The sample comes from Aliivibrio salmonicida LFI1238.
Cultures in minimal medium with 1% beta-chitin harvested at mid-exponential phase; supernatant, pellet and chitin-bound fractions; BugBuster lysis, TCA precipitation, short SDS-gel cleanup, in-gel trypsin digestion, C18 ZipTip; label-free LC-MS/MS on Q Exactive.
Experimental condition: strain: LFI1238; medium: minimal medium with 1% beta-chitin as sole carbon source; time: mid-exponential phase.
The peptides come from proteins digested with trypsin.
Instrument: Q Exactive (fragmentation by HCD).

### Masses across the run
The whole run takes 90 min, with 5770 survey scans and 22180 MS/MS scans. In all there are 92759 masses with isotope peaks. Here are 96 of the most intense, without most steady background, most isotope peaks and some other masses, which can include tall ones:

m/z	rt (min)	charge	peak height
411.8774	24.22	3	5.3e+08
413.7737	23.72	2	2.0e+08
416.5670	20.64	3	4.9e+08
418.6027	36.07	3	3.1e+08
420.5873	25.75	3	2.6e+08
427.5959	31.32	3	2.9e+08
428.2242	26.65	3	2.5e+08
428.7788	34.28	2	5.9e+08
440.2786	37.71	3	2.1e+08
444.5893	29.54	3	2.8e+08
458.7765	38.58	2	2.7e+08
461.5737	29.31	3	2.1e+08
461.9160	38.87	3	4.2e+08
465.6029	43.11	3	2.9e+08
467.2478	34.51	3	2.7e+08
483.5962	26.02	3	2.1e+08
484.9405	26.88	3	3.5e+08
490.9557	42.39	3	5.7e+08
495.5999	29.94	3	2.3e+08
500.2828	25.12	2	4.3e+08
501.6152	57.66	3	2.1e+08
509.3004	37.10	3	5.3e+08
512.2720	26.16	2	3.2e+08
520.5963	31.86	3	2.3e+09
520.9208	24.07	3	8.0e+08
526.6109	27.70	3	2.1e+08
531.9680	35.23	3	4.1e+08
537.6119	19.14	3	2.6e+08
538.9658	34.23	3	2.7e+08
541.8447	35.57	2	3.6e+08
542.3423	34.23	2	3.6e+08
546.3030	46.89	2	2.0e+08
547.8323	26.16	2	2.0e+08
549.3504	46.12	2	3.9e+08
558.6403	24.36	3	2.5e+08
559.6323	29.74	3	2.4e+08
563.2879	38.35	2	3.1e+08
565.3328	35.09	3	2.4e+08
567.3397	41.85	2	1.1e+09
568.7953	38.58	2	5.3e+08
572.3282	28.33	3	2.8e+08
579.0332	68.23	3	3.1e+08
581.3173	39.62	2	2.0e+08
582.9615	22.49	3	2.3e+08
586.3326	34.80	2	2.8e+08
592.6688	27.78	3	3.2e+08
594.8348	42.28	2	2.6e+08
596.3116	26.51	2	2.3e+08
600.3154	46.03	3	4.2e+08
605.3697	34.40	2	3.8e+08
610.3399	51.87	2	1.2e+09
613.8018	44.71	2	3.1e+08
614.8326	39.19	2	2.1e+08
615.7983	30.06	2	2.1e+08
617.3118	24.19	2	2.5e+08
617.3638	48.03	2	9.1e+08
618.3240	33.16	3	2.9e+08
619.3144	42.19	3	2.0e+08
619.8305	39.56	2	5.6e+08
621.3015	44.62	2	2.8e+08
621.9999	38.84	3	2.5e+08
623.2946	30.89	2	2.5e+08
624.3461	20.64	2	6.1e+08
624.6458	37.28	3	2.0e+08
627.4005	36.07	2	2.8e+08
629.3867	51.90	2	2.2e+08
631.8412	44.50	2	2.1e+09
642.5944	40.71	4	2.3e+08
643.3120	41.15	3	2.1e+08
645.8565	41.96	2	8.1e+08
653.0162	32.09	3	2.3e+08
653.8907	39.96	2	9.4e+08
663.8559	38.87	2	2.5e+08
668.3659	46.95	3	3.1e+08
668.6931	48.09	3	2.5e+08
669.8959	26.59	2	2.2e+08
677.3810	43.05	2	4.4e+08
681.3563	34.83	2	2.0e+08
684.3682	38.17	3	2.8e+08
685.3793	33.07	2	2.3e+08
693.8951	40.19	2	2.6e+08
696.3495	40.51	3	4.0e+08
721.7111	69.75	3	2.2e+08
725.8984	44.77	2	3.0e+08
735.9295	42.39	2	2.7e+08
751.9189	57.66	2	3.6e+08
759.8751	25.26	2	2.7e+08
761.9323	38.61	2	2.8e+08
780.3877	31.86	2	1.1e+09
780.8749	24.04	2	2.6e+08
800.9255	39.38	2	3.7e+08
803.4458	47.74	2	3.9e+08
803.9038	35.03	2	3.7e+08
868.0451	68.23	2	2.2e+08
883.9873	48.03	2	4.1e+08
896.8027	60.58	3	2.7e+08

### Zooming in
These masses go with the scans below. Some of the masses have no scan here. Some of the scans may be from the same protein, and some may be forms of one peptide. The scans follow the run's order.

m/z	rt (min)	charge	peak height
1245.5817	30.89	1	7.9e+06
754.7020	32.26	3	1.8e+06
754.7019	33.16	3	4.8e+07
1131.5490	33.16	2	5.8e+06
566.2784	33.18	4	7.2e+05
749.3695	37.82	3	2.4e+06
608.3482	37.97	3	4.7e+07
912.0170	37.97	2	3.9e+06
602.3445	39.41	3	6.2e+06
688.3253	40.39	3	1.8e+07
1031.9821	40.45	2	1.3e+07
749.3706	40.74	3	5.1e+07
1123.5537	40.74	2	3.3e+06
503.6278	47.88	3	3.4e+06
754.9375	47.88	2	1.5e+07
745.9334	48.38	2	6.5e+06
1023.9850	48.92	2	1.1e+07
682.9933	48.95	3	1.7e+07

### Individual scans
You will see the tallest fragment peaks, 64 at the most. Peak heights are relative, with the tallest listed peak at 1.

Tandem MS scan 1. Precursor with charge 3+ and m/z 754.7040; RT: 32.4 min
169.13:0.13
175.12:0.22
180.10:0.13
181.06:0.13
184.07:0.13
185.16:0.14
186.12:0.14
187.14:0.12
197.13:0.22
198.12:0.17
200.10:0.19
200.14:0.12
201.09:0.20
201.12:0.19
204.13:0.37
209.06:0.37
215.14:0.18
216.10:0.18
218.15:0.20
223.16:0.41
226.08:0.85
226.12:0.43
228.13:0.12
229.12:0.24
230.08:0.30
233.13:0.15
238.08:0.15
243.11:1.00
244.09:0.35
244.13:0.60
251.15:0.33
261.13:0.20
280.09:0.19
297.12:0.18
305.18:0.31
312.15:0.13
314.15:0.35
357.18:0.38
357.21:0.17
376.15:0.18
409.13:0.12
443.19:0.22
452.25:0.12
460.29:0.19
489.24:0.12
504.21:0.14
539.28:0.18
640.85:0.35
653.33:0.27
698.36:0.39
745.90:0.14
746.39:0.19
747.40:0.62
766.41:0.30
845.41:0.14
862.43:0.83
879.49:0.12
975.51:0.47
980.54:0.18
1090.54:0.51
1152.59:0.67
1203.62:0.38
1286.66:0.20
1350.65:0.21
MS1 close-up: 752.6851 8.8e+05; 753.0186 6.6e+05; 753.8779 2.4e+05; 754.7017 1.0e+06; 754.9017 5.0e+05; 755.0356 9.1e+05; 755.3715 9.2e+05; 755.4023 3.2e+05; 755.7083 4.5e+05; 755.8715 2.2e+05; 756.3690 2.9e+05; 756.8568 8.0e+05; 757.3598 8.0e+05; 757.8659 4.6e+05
Fragment ions: 218.15 -> y2 +AK; 460.29 -> y4 +NK; 747.40 -> y7 +GTE; 862.43 -> y8 +D; 975.51 -> y9 +L; 1090.54 -> y10 +D; 1203.62 -> y11 +I; 1350.65 -> y12 +M(+15.99); 243.11 -> b2 +NQ; 314.15 -> b3 +A; 443.19 -> b4 +E; 200.14 -> y2-H2O; 201.12 -> y2-NH3; 845.41 -> y8-NH3; 1286.66 -> y12-CH4SO; 226.08 -> b2-NH3; 297.12 -> b3-NH3; 357.18 -> internal IDQ; 376.15 -> internal M(+15.99)ID; 489.24 -> internal IM(+15.99)ID; 504.21 -> internal DQIM(+15.99)
Best candidate: NQAEIDQIM(+15.99)IDLDGTENKAK
Chance of being right: 99%
Alternatives: none

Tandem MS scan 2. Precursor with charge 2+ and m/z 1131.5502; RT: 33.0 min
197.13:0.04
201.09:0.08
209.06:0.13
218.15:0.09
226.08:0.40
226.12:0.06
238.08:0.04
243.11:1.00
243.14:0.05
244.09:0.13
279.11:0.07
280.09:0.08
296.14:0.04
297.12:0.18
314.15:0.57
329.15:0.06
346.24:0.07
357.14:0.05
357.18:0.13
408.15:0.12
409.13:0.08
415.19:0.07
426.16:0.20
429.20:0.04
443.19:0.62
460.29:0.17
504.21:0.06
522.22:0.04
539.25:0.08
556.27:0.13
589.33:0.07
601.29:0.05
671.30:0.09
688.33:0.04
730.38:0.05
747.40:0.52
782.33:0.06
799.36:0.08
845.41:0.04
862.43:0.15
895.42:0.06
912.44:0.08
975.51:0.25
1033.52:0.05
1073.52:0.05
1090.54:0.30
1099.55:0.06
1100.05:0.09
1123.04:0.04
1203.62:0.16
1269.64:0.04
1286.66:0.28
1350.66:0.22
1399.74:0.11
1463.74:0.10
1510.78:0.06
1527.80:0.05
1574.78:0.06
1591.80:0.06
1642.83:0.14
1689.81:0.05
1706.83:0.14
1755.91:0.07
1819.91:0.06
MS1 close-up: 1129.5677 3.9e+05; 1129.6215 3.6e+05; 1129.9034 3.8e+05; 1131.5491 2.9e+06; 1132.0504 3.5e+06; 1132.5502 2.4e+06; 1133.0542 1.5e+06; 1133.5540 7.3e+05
Same neutral mass as scan 1, in a different charge state. The peaks in common include scan 1's y2, y4, y7, y8, y9, y10, y11 and y12.
Fragment ions: 218.15 -> y2 +AK; 346.24 -> y3 +K; 460.29 -> y4 +N; 589.33 -> y5 +E; 747.40 -> y7 +GT; 862.43 -> y8 +D; 975.51 -> y9 +L; 1090.54 -> y10 +D; 1203.62 -> y11 +I; 1350.66 -> y12 +M(+15.99); 1463.74 -> y13 +I; 1591.80 -> y14 +Q; 1706.83 -> y15 +D; 1819.91 -> y16 +I; 243.11 -> b2 +NQ; 314.15 -> b3 +A; 443.19 -> b4 +E; 556.27 -> b5 +I; 671.30 -> b6 +D; 799.36 -> b7 +Q; 912.44 -> b8 +I; 730.38 -> y7-NH3; 845.41 -> y8-NH3; 1073.52 -> y10-NH3; 1286.66 -> y12-CH4SO; 1399.74 -> y13-CH4SO; 1527.80 -> y14-CH4SO; 1574.78 -> y14-NH3; 1642.83 -> y15-CH4SO; 1755.91 -> y16-CH4SO; 226.08 -> b2-NH3; 296.14 -> b3-H2O; 297.12 -> b3-NH3; 426.16 -> b4-NH3; 539.25 -> b5-NH3; 782.33 -> b7-NH3; 895.42 -> b8-NH3; 415.19 -> a4; 1099.55 -> precursor-CH4SO++; 1123.04 -> precursor-NH3++; 201.09 -> internal AE; 243.14 -> internal NK; 244.09 -> internal DQ; 329.15 -> internal QAE; 357.18 -> internal IDQ; 429.20 -> internal AEID; 504.21 -> internal DQIM(+15.99); 1100.05 -> precursor-CH4SO++ isotope
Best candidate: NQAEIDQIM(+15.99)IDLDGTENKAK
Chance of being right: 99%
Alternatives: none

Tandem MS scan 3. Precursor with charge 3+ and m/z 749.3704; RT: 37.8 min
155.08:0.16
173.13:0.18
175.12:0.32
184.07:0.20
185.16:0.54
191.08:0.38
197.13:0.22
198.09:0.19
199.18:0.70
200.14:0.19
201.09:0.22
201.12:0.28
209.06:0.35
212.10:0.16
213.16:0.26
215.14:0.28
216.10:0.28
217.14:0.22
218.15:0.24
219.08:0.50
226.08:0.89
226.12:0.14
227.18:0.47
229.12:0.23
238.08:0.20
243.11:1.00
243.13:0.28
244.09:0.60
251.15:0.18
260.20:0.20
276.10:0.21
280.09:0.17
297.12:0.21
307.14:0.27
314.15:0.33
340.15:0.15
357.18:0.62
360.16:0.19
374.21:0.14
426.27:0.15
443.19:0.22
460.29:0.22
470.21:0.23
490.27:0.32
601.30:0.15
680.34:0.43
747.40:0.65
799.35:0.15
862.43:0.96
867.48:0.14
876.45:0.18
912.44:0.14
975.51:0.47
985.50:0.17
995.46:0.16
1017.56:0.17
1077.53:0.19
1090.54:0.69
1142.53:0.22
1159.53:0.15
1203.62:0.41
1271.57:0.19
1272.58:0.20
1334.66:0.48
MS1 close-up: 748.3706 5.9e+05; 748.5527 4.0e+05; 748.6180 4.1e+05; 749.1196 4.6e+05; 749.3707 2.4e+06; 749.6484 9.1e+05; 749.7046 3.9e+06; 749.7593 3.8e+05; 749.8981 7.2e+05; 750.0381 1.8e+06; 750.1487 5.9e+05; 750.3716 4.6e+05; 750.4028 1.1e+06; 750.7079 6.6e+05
Against scan 2, the neutral mass is about 16.00 Da lighter. Recurring here: that scan's b8, y2, y4, y7, y8, y9, y10 and y11. Shifted by that mass: scan 2's y12 to 1334.66.
Fragment ions: 218.15 -> y2 +AK; 460.29 -> y4 +NK; 747.40 -> y7 +GTE; 374.21 -> y7++; 862.43 -> y8 +D; 975.51 -> y9 +L; 1090.54 -> y10 +D; 1203.62 -> y11 +I; 1334.66 -> y12 +M; 243.11 -> b2 +NQ; 314.15 -> b3 +A; 443.19 -> b4 +E; 912.44 -> b8; 200.14 -> y2-H2O; 201.12 -> y2-NH3; 226.08 -> b2-NH3; 297.12 -> b3-NH3; 357.18 -> internal IDQ; 360.16 -> internal MID
Best candidate: NQAEIDQIMIDLDGTENKAK
Chance of being right: 99%
Alternatives: none

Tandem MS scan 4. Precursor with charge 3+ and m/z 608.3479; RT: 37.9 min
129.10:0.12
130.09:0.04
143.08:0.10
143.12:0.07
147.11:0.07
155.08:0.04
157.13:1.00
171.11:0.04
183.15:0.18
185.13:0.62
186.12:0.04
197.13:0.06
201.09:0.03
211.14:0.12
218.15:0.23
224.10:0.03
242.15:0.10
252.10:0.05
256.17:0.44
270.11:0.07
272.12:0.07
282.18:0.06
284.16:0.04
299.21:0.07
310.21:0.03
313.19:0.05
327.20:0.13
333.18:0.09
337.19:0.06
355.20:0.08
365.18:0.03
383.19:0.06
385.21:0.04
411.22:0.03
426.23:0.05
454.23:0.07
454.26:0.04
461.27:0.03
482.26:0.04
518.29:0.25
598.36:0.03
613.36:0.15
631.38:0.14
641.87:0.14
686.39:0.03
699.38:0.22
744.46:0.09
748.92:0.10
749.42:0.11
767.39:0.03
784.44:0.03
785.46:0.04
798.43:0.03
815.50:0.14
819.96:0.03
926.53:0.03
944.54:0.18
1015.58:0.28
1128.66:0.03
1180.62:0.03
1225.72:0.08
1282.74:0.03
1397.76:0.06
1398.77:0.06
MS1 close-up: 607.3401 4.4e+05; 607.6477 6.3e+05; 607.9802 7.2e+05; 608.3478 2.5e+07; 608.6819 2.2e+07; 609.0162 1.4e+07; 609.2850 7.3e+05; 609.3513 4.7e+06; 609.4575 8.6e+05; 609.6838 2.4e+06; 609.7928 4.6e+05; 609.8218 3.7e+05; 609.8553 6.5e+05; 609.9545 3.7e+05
Fragment ions: 147.11 -> y1 +K; 218.15 -> y2 +A; 333.18 -> y3 +D; 461.27 -> y4 +K; 518.29 -> y5 +G; 631.38 -> y6 +I; 744.46 -> y7 +L; 815.50 -> y8 +A; 944.54 -> y9 +E; 1015.58 -> y10 +A; 1128.66 -> y11 +I; 1225.72 -> y12 +P; 613.36 -> y12++; 1282.74 -> y13 +G; 641.87 -> y13++; 1397.76 -> y14 +N(+0.98); 699.38 -> y14++; 748.92 -> y15++ +V; 784.44 -> y16++ +A; 819.96 -> y17++ +A; 185.13 -> b2 +AI; 256.17 -> b3 +A; 327.20 -> b4 +A; 129.10 -> y1-H2O; 130.09 -> y1-NH3; 926.53 -> y9-H2O; 157.13 -> a2; 299.21 -> a4; 143.08 -> internal AA; 143.12 -> internal AV-CO; 155.08 -> internal GP; 171.11 -> internal AV; 183.15 -> internal PI-CO; 186.12 -> internal GK; 201.09 -> internal AE; 211.14 -> internal PI; 242.15 -> internal AAV; 270.11 -> internal N(+0.98)GP; 272.12 -> internal VN(+0.98)G; 282.18 -> internal PIA; 383.19 -> internal N(+0.98)GPI; 385.21 -> internal IAEA; 411.22 -> internal PIAE; 482.26 -> internal PIAEA; 749.42 -> y15++ isotope; 1398.77 -> y14 isotope
Best candidate: AIAAVN(+0.98)GPIAEALIGKDAK
Chance of being right: 99%
Alternatives: none

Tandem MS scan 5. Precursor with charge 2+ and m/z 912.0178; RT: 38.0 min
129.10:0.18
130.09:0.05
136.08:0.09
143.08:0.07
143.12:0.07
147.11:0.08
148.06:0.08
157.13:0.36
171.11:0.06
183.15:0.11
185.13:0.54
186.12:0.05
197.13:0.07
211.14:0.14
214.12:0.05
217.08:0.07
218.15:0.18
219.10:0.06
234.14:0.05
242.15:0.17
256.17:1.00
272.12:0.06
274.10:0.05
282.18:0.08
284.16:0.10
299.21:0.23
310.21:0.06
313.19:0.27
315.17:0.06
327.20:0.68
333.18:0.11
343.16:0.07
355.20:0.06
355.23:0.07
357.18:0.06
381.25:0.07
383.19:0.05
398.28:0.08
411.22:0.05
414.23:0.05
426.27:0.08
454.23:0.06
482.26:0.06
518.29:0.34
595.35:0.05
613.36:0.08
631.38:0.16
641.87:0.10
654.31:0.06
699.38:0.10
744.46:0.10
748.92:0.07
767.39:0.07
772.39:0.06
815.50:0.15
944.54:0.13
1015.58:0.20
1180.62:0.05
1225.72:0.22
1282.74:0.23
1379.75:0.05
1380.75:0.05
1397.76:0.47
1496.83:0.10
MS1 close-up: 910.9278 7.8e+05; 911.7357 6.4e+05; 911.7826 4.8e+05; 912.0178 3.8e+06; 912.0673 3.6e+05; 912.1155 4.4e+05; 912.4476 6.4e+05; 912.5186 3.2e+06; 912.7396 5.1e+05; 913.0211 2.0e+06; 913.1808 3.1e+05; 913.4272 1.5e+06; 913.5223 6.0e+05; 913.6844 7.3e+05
Same neutral mass as scan 4, in a different charge state and at about the same time. Shared peaks include that scan's y10, y12, y12++, y13, y13++, y14, y14++ and y15++.
Fragment ions: 147.11 -> y1 +K; 218.15 -> y2 +A; 333.18 -> y3 +D; 518.29 -> y5 +GK; 631.38 -> y6 +I; 744.46 -> y7 +L; 815.50 -> y8 +A; 944.54 -> y9 +E; 1015.58 -> y10 +A; 1225.72 -> y12 +PI; 613.36 -> y12++; 1282.74 -> y13 +G; 641.87 -> y13++; 1397.76 -> y14 +N(+0.98); 699.38 -> y14++; 1496.83 -> y15 +V; 748.92 -> y15++; 185.13 -> b2 +AI; 256.17 -> b3 +A; 327.20 -> b4 +A; 426.27 -> b5 +V; 129.10 -> y1-H2O; 130.09 -> y1-NH3; 315.17 -> y3-H2O; 1379.75 -> y14-H2O; 157.13 -> a2; 299.21 -> a4; 398.28 -> a5; 143.08 -> internal AA; 143.12 -> internal AV-CO; 171.11 -> internal AV; 183.15 -> internal PI-CO; 186.12 -> internal GK; 211.14 -> internal PI; 242.15 -> internal AAV; 272.12 -> internal VN(+0.98)G; 282.18 -> internal PIA; 343.16 -> internal AVN(+0.98)G; 355.23 -> internal IAAV; 357.18 -> internal AAVN(+0.98); 383.19 -> internal N(+0.98)GPI; 411.22 -> internal PIAE; 414.23 -> internal IGKD; 482.26 -> internal PIAEA; 595.35 -> internal PIAEAL; 1380.75 -> y14-H2O isotope
Best candidate: AIAAVN(+0.98)GPIAEALIGKDAK
Chance of being right: 99%
Alternatives: none

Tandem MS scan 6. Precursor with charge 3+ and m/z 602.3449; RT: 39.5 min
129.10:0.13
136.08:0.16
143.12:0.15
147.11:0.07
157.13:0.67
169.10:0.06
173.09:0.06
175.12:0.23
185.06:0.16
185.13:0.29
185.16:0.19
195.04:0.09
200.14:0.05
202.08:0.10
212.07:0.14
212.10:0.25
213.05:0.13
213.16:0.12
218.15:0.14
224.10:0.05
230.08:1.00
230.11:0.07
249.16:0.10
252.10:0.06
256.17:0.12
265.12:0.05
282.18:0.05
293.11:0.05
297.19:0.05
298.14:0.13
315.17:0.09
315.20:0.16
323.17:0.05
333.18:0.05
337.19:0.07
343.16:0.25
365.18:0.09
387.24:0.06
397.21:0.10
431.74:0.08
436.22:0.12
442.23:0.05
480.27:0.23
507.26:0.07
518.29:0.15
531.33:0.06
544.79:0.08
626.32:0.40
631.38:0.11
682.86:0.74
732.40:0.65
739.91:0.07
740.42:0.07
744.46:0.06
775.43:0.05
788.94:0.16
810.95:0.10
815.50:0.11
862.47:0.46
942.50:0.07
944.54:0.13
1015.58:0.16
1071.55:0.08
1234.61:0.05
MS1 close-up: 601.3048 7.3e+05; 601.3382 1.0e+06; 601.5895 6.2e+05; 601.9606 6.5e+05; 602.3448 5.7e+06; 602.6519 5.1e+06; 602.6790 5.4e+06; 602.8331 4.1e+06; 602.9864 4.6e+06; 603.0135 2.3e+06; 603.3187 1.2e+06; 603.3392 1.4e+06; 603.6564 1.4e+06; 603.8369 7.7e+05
Against scan 5, this peptide measures about 18.01 Da lighter. Shared peaks include that scan's y2, y3, y5, y6, y7, y8, y9 and y10. Shifted by that mass, divided by the ion's charge: that scan's y15++ to 739.91.
Fragment ions: 147.11 -> y1 +K; 218.15 -> y2 +A; 333.18 -> y3 +D; 518.29 -> y5 +GK; 631.38 -> y6 +I; 744.46 -> y7 +L; 815.50 -> y8 +A; 944.54 -> y9 +E; 1015.58 -> y10 +A; 739.91 -> y15++; 775.43 -> y16++ +A; 810.95 -> y17++ +A; 185.13 -> b2 +AI; 256.17 -> b3 +A; 129.10 -> y1-H2O; 200.14 -> y2-H2O; 315.17 -> y3-H2O; 157.13 -> a2; 252.10 -> internal N(-17.03)GP; 282.18 -> internal PIA; 365.18 -> internal N(-17.03)GPI; 740.42 -> y15++ isotope
Best candidate: AIAAVN(-17.03)GPIAEALIGKDAK
Chance of being right: 70%
Alternatives: none

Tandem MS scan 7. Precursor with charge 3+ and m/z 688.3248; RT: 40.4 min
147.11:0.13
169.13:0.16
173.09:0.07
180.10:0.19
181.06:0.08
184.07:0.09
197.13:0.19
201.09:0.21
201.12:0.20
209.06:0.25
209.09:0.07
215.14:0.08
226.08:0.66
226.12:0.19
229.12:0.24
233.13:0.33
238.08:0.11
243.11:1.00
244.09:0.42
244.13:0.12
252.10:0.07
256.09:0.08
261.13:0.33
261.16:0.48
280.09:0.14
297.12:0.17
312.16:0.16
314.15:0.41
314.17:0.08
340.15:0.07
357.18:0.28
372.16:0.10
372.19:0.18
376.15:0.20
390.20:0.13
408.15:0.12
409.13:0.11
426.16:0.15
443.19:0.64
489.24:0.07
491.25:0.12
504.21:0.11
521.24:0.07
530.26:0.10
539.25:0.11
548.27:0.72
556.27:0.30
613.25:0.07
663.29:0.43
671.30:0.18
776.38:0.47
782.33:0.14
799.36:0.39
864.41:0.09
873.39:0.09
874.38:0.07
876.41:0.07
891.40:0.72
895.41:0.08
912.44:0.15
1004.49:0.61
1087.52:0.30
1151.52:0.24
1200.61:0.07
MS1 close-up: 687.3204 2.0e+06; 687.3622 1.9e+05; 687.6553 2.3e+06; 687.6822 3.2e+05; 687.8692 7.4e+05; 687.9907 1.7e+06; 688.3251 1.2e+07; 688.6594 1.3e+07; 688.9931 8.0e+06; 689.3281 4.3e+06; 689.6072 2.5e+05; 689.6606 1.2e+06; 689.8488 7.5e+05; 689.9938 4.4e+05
Against scan 2, this peptide measures about 199.13 Da lighter. Shared peaks include scan 2's b2, b3, b4, b5, b6, b7 and b8. Shifted by that mass: that scan's y3 to 147.11 (y1 here), y4 to 261.16 (y2 here), y5 to 390.20 (y3 here), y7 to 548.27 (y5 here), y8 to 663.29 (y6 here).
Fragment ions: 147.11 -> y1 +K; 261.16 -> y2 +N; 390.20 -> y3 +E; 491.25 -> y4 +T; 548.27 -> y5 +G; 663.29 -> y6 +D; 776.38 -> y7 +L; 891.40 -> y8 +D; 1004.49 -> y9 +I; 1151.52 -> y10 +M(+15.99); 243.11 -> b2 +NQ; 314.15 -> b3 +A; 443.19 -> b4 +E; 556.27 -> b5 +I; 671.30 -> b6 +D; 799.36 -> b7 +Q; 912.44 -> b8 +I; 244.13 -> y2-NH3; 372.19 -> y3-H2O; 530.26 -> y5-H2O; 873.39 -> y8-H2O; 874.38 -> y8-NH3; 1087.52 -> y10-CH4SO; 1200.61 -> y11-CH4SO; 226.08 -> b2-NH3; 297.12 -> b3-NH3; 426.16 -> b4-NH3; 539.25 -> b5-NH3; 782.33 -> b7-NH3; 895.41 -> b8-NH3; 173.09 -> internal AE-CO; 201.09 -> internal AE; 201.12 -> internal ID-CO; 229.12 -> internal ID; 233.13 -> internal IM(+15.99)-CO; 244.09 -> internal DQ; 261.13 -> internal IM(+15.99); 314.17 -> internal AEI; 357.18 -> internal IDQ; 376.15 -> internal M(+15.99)ID; 489.24 -> internal IM(+15.99)ID; 504.21 -> internal DQIM(+15.99)
Best candidate: NQAEIDQIM(+15.99)IDLDGTENK
Chance of being right: 99%
Alternatives: none

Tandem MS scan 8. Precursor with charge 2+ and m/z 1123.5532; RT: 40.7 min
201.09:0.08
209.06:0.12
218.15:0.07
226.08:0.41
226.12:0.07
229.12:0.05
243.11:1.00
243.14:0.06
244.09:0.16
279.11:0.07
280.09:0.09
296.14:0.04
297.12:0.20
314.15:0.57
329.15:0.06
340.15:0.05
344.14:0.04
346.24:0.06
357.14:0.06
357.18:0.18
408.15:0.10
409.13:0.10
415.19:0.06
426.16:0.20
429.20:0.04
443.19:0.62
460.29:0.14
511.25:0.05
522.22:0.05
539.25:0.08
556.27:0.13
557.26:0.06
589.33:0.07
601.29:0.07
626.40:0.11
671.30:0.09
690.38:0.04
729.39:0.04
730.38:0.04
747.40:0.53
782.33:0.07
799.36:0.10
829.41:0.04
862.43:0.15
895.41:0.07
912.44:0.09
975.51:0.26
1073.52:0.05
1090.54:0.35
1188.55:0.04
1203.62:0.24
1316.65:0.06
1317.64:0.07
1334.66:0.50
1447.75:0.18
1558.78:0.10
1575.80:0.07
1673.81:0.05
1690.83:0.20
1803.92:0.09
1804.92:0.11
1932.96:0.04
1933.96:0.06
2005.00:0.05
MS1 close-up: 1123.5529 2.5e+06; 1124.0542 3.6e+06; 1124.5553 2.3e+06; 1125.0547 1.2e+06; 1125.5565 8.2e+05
Same neutral mass as scan 3, at another charge, but 3 min later. Shared peaks include scan 3's y2, y4, y7, y8, y9, y10, y11 and y12.
Fragment ions: 218.15 -> y2 +AK; 346.24 -> y3 +K; 460.29 -> y4 +N; 589.33 -> y5 +E; 690.38 -> y6 +T; 747.40 -> y7 +G; 862.43 -> y8 +D; 975.51 -> y9 +L; 1090.54 -> y10 +D; 1203.62 -> y11 +I; 1334.66 -> y12 +M; 1447.75 -> y13 +I; 1575.80 -> y14 +Q; 1690.83 -> y15 +D; 1803.92 -> y16 +I; 1932.96 -> y17 +E; 243.11 -> b2 +NQ; 314.15 -> b3 +A; 443.19 -> b4 +E; 556.27 -> b5 +I; 671.30 -> b6 +D; 799.36 -> b7 +Q; 912.44 -> b8 +I; 729.39 -> y7-H2O; 730.38 -> y7-NH3; 1073.52 -> y10-NH3; 1316.65 -> y12-H2O; 1317.64 -> y12-NH3; 1558.78 -> y14-NH3; 1673.81 -> y15-NH3; 226.08 -> b2-NH3; 296.14 -> b3-H2O; 297.12 -> b3-NH3; 426.16 -> b4-NH3; 539.25 -> b5-NH3; 782.33 -> b7-NH3; 895.41 -> b8-NH3; 415.19 -> a4; 201.09 -> internal AE; 229.12 -> internal ID; 243.14 -> internal NK; 244.09 -> internal DQ; 329.15 -> internal QAE; 344.14 -> internal DLD; 357.18 -> internal IDQ; 429.20 -> internal AEID; 1804.92 -> y16 isotope; 1933.96 -> y17 isotope
Best candidate: NQAEIDQIMIDLDGTENKAK
Chance of being right: 99%
Alternatives: none

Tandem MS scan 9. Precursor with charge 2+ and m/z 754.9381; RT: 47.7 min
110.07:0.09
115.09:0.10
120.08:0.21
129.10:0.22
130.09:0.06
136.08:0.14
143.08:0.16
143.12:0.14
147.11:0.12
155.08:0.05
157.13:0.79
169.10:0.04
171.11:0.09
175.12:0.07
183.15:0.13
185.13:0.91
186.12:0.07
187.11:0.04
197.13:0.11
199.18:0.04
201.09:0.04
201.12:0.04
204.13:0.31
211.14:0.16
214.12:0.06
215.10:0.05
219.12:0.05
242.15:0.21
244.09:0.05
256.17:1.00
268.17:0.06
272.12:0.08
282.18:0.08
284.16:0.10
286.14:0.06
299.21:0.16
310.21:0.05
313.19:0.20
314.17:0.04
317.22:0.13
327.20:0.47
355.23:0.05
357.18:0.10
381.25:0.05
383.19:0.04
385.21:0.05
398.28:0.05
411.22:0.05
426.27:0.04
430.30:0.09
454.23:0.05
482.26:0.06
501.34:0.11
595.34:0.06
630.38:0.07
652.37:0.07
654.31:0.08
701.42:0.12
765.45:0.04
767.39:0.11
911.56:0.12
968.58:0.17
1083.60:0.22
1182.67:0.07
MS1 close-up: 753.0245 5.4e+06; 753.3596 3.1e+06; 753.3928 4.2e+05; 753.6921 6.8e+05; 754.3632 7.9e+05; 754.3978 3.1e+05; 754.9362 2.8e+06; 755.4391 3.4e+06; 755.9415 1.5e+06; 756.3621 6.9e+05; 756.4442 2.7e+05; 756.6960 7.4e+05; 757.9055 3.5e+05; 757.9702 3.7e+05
Against scan 5, this peptide measures about 314.16 Da lighter. Recurring here: scan 5's b2, b3, b4, b5 and y1. Moved by the same mass: that scan's y5 to 204.13 (y2 here), y6 to 317.22 (y3 here), y7 to 430.30 (y4 here), y8 to 501.34 (y5 here), y9 to 630.38 (y6 here).
Fragment ions: 147.11 -> y1 +K; 204.13 -> y2 +G; 317.22 -> y3 +I; 430.30 -> y4 +L; 501.34 -> y5 +A; 630.38 -> y6 +E; 701.42 -> y7 +A; 911.56 -> y9 +PI; 968.58 -> y10 +G; 1083.60 -> y11 +N(+0.98); 1182.67 -> y12 +V; 185.13 -> b2 +AI; 256.17 -> b3 +A; 327.20 -> b4 +A; 426.27 -> b5 +V; 129.10 -> y1-H2O; 130.09 -> y1-NH3; 186.12 -> y2-H2O; 187.11 -> y2-NH3; 299.21 -> y3-H2O; 157.13 -> a2; 398.28 -> a5; 115.09 -> internal AA-CO; 143.08 -> internal AA; 143.12 -> internal AV-CO; 155.08 -> internal GP; 171.11 -> internal AV; 183.15 -> internal PI-CO; 201.09 -> internal AE; 211.14 -> internal PI; 215.10 -> internal VN(+0.98); 242.15 -> internal AAV; 268.17 -> internal GPI; 272.12 -> internal VN(+0.98)G; 282.18 -> internal PIA; 286.14 -> internal AVN(+0.98); 314.17 -> internal IAE; 355.23 -> internal IAAV; 357.18 -> internal AAVN(+0.98); 383.19 -> internal N(+0.98)GPI; 385.21 -> internal IAEA; 411.22 -> internal PIAE; 482.26 -> internal PIAEA; 595.34 -> internal PIAEAL
Best candidate: AIAAVN(+0.98)GPIAEALIGK
Chance of being right: 99%
Alternatives: none

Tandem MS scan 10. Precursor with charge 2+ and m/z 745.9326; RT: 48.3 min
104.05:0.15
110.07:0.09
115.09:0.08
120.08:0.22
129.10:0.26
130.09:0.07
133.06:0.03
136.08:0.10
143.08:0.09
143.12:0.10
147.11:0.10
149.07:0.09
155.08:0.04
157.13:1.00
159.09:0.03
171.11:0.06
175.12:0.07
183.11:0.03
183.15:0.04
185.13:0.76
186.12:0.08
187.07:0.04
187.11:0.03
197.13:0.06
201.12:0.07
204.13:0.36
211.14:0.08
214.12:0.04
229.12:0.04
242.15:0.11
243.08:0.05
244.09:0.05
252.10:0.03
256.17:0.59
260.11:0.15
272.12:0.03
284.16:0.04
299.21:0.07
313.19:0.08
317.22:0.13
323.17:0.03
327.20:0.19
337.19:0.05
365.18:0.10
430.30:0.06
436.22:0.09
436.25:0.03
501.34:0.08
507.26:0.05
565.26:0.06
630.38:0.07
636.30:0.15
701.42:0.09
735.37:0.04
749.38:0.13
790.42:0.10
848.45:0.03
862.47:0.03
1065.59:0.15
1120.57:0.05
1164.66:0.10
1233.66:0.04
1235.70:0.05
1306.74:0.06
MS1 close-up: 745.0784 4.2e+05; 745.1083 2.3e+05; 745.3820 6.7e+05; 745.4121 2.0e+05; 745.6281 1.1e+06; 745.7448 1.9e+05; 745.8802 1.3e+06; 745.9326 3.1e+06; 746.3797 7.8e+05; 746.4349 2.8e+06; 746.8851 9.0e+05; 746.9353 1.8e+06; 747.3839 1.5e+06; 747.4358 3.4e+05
Relative to scan 9, this peptide measures about 18.01 Da lighter. The peaks in common include scan 9's b4, y1, y2, y3, y4, y5, y6 and y7. Moved by the same mass: scan 9's y11 to 1065.59, y12 to 1164.66.
Fragment ions: 147.11 -> y1 +K; 204.13 -> y2 +G; 317.22 -> y3 +I; 430.30 -> y4 +L; 501.34 -> y5 +A; 630.38 -> y6 +E; 701.42 -> y7 +A; 1065.59 -> y11; 1164.66 -> y12 +V; 1235.70 -> y13 +A; 1306.74 -> y14 +A; 185.13 -> b2 +AI; 256.17 -> b3 +A; 327.20 -> b4 +A; 129.10 -> y1-H2O; 130.09 -> y1-NH3; 186.12 -> y2-H2O; 187.11 -> y2-NH3; 299.21 -> y3-H2O; 157.13 -> a2; 115.09 -> internal AA-CO; 143.08 -> internal AA; 143.12 -> internal AV-CO; 155.08 -> internal GP; 171.11 -> internal AV; 183.15 -> internal PI-CO; 211.14 -> internal PI; 242.15 -> internal AAV; 252.10 -> internal N(-17.03)GP; 272.12 -> internal AEA; 365.18 -> internal N(-17.03)GPI
Best candidate: AIAAVN(-17.03)GPIAEALIGK
Chance of being right: 70%
Alternatives: none

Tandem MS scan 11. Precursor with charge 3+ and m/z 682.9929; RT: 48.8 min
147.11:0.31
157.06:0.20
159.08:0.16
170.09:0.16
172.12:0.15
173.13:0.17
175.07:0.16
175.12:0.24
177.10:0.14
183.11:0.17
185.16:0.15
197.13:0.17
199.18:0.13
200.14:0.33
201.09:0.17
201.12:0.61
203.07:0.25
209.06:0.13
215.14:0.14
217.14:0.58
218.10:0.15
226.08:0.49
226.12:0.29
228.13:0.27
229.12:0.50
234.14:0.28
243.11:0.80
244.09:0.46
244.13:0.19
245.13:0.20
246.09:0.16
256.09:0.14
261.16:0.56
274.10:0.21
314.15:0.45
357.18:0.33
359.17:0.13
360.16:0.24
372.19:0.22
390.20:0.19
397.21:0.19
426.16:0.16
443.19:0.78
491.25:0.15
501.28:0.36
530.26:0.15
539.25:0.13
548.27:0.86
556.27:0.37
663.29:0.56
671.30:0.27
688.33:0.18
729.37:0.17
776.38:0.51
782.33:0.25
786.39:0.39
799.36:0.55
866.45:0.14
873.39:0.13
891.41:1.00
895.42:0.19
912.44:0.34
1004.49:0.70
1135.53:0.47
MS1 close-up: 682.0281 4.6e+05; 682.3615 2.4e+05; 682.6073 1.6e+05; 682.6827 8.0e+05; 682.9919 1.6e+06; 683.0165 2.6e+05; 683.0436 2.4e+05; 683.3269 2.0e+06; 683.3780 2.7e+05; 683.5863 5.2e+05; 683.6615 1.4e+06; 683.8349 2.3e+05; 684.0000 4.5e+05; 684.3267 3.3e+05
Against scan 7, the neutral mass is about 16.00 Da lighter. Shared peaks include scan 7's y2, y3, y4, y5, y6, y7, y8 and y9. Shifted by that mass: scan 7's y10 to 1135.53.
Fragment ions: 147.11 -> y1 +K; 261.16 -> y2 +N; 390.20 -> y3 +E; 491.25 -> y4 +T; 548.27 -> y5 +G; 663.29 -> y6 +D; 776.38 -> y7 +L; 891.41 -> y8 +D; 1004.49 -> y9 +I; 1135.53 -> y10 +M; 243.11 -> b2 +NQ; 314.15 -> b3 +A; 443.19 -> b4 +E; 556.27 -> b5 +I; 671.30 -> b6 +D; 799.36 -> b7 +Q; 912.44 -> b8 +I; 244.13 -> y2-NH3; 372.19 -> y3-H2O; 530.26 -> y5-H2O; 873.39 -> y8-H2O; 226.08 -> b2-NH3; 426.16 -> b4-NH3; 539.25 -> b5-NH3; 782.33 -> b7-NH3; 895.42 -> b8-NH3; 159.08 -> internal GT; 201.09 -> internal AE; 201.12 -> internal ID-CO; 217.14 -> internal IM-CO; 229.12 -> internal ID; 244.09 -> internal DQ; 245.13 -> internal IM; 256.09 -> internal DGT-H2O; 274.10 -> internal DGT; 357.18 -> internal IDQ; 360.16 -> internal MID
Best candidate: NQAEIDQIMIDLDGTENK
Chance of being right: 99%
Alternatives: none

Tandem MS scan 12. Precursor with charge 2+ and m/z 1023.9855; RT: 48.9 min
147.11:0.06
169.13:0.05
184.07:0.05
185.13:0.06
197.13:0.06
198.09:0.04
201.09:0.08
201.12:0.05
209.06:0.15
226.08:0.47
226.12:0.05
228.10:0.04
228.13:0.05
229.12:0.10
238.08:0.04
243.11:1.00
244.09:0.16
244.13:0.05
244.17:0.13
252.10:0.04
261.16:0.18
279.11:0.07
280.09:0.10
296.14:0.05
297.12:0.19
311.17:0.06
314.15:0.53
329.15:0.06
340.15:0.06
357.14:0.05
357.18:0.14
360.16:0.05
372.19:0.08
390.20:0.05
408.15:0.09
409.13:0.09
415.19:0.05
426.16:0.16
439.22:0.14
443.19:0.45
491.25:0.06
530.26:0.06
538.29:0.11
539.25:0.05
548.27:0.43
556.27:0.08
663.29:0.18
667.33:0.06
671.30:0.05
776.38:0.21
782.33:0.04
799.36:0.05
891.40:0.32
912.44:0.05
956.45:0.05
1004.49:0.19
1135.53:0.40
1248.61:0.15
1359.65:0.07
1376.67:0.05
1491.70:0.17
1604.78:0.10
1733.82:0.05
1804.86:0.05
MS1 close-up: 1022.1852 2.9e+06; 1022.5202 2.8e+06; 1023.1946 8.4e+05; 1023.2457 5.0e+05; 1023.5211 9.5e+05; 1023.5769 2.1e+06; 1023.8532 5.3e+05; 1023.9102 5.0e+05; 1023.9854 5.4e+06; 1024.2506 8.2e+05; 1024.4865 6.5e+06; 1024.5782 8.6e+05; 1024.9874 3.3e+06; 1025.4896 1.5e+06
The same neutral mass as scan 11, in a different charge state and at about the same time. The peaks in common include scan 11's y3, y4, y5, y6, y7, y8, y9 and y10.
Fragment ions: 147.11 -> y1 +K; 261.16 -> y2 +N; 390.20 -> y3 +E; 491.25 -> y4 +T; 548.27 -> y5 +G; 663.29 -> y6 +D; 776.38 -> y7 +L; 891.40 -> y8 +D; 1004.49 -> y9 +I; 1135.53 -> y10 +M; 1248.61 -> y11 +I; 1376.67 -> y12 +Q; 1491.70 -> y13 +D; 1604.78 -> y14 +I; 1733.82 -> y15 +E; 1804.86 -> y16 +A; 243.11 -> b2 +NQ; 314.15 -> b3 +A; 443.19 -> b4 +E; 556.27 -> b5 +I; 671.30 -> b6 +D; 799.36 -> b7 +Q; 912.44 -> b8 +I; 244.13 -> y2-NH3; 372.19 -> y3-H2O; 530.26 -> y5-H2O; 1359.65 -> y12-NH3; 226.08 -> b2-NH3; 296.14 -> b3-H2O; 297.12 -> b3-NH3; 426.16 -> b4-NH3; 539.25 -> b5-NH3; 782.33 -> b7-NH3; 415.19 -> a4; 201.09 -> internal AE; 201.12 -> internal ID-CO; 229.12 -> internal ID; 244.09 -> internal DQ; 329.15 -> internal QAE; 357.18 -> internal IDQ; 360.16 -> internal MID
Best candidate: NQAEIDQIMIDLDGTENK
Chance of being right: 99%
Alternatives: none

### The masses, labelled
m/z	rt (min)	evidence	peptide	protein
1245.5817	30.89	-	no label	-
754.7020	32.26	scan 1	NQAEIDQIM(+15.99)IDLDGTENKAK	eno
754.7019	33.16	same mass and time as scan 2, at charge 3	NQAEIDQIM(+15.99)IDLDGTENKAK	eno
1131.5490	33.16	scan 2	NQAEIDQIM(+15.99)IDLDGTENKAK	eno
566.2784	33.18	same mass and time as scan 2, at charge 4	NQAEIDQIM(+15.99)IDLDGTENKAK	eno
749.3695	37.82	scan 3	NQAEIDQIMIDLDGTENKAK	eno
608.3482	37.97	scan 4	AIAAVN(+0.98)GPIAEALIGKDAK	eno
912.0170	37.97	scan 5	AIAAVN(+0.98)GPIAEALIGKDAK	eno
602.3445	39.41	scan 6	AIAAVN(-17.03)GPIAEALIGKDAK (uncertain)	eno, if the peptide is right
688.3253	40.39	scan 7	NQAEIDQIM(+15.99)IDLDGTENK	eno
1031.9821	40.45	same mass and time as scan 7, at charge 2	NQAEIDQIM(+15.99)IDLDGTENK	eno
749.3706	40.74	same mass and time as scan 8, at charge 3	NQAEIDQIMIDLDGTENKAK	eno
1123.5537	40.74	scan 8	NQAEIDQIMIDLDGTENKAK	eno
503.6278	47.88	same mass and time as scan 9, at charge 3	AIAAVN(+0.98)GPIAEALIGK	eno
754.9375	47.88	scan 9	AIAAVN(+0.98)GPIAEALIGK	eno
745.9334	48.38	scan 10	AIAAVN(-17.03)GPIAEALIGK (uncertain)	eno, if the peptide is right
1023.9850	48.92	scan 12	NQAEIDQIMIDLDGTENK	eno
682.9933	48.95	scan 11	NQAEIDQIMIDLDGTENK	eno

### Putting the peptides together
- Scans 1, 2, 3, 4, 5, 7, 8, 9, 11 and 12: 4 peptides of Enolase (eno, B6EKL8). These scans cover residues 67-105 of its 432 residues. Scans 6 and 10 may belong here too.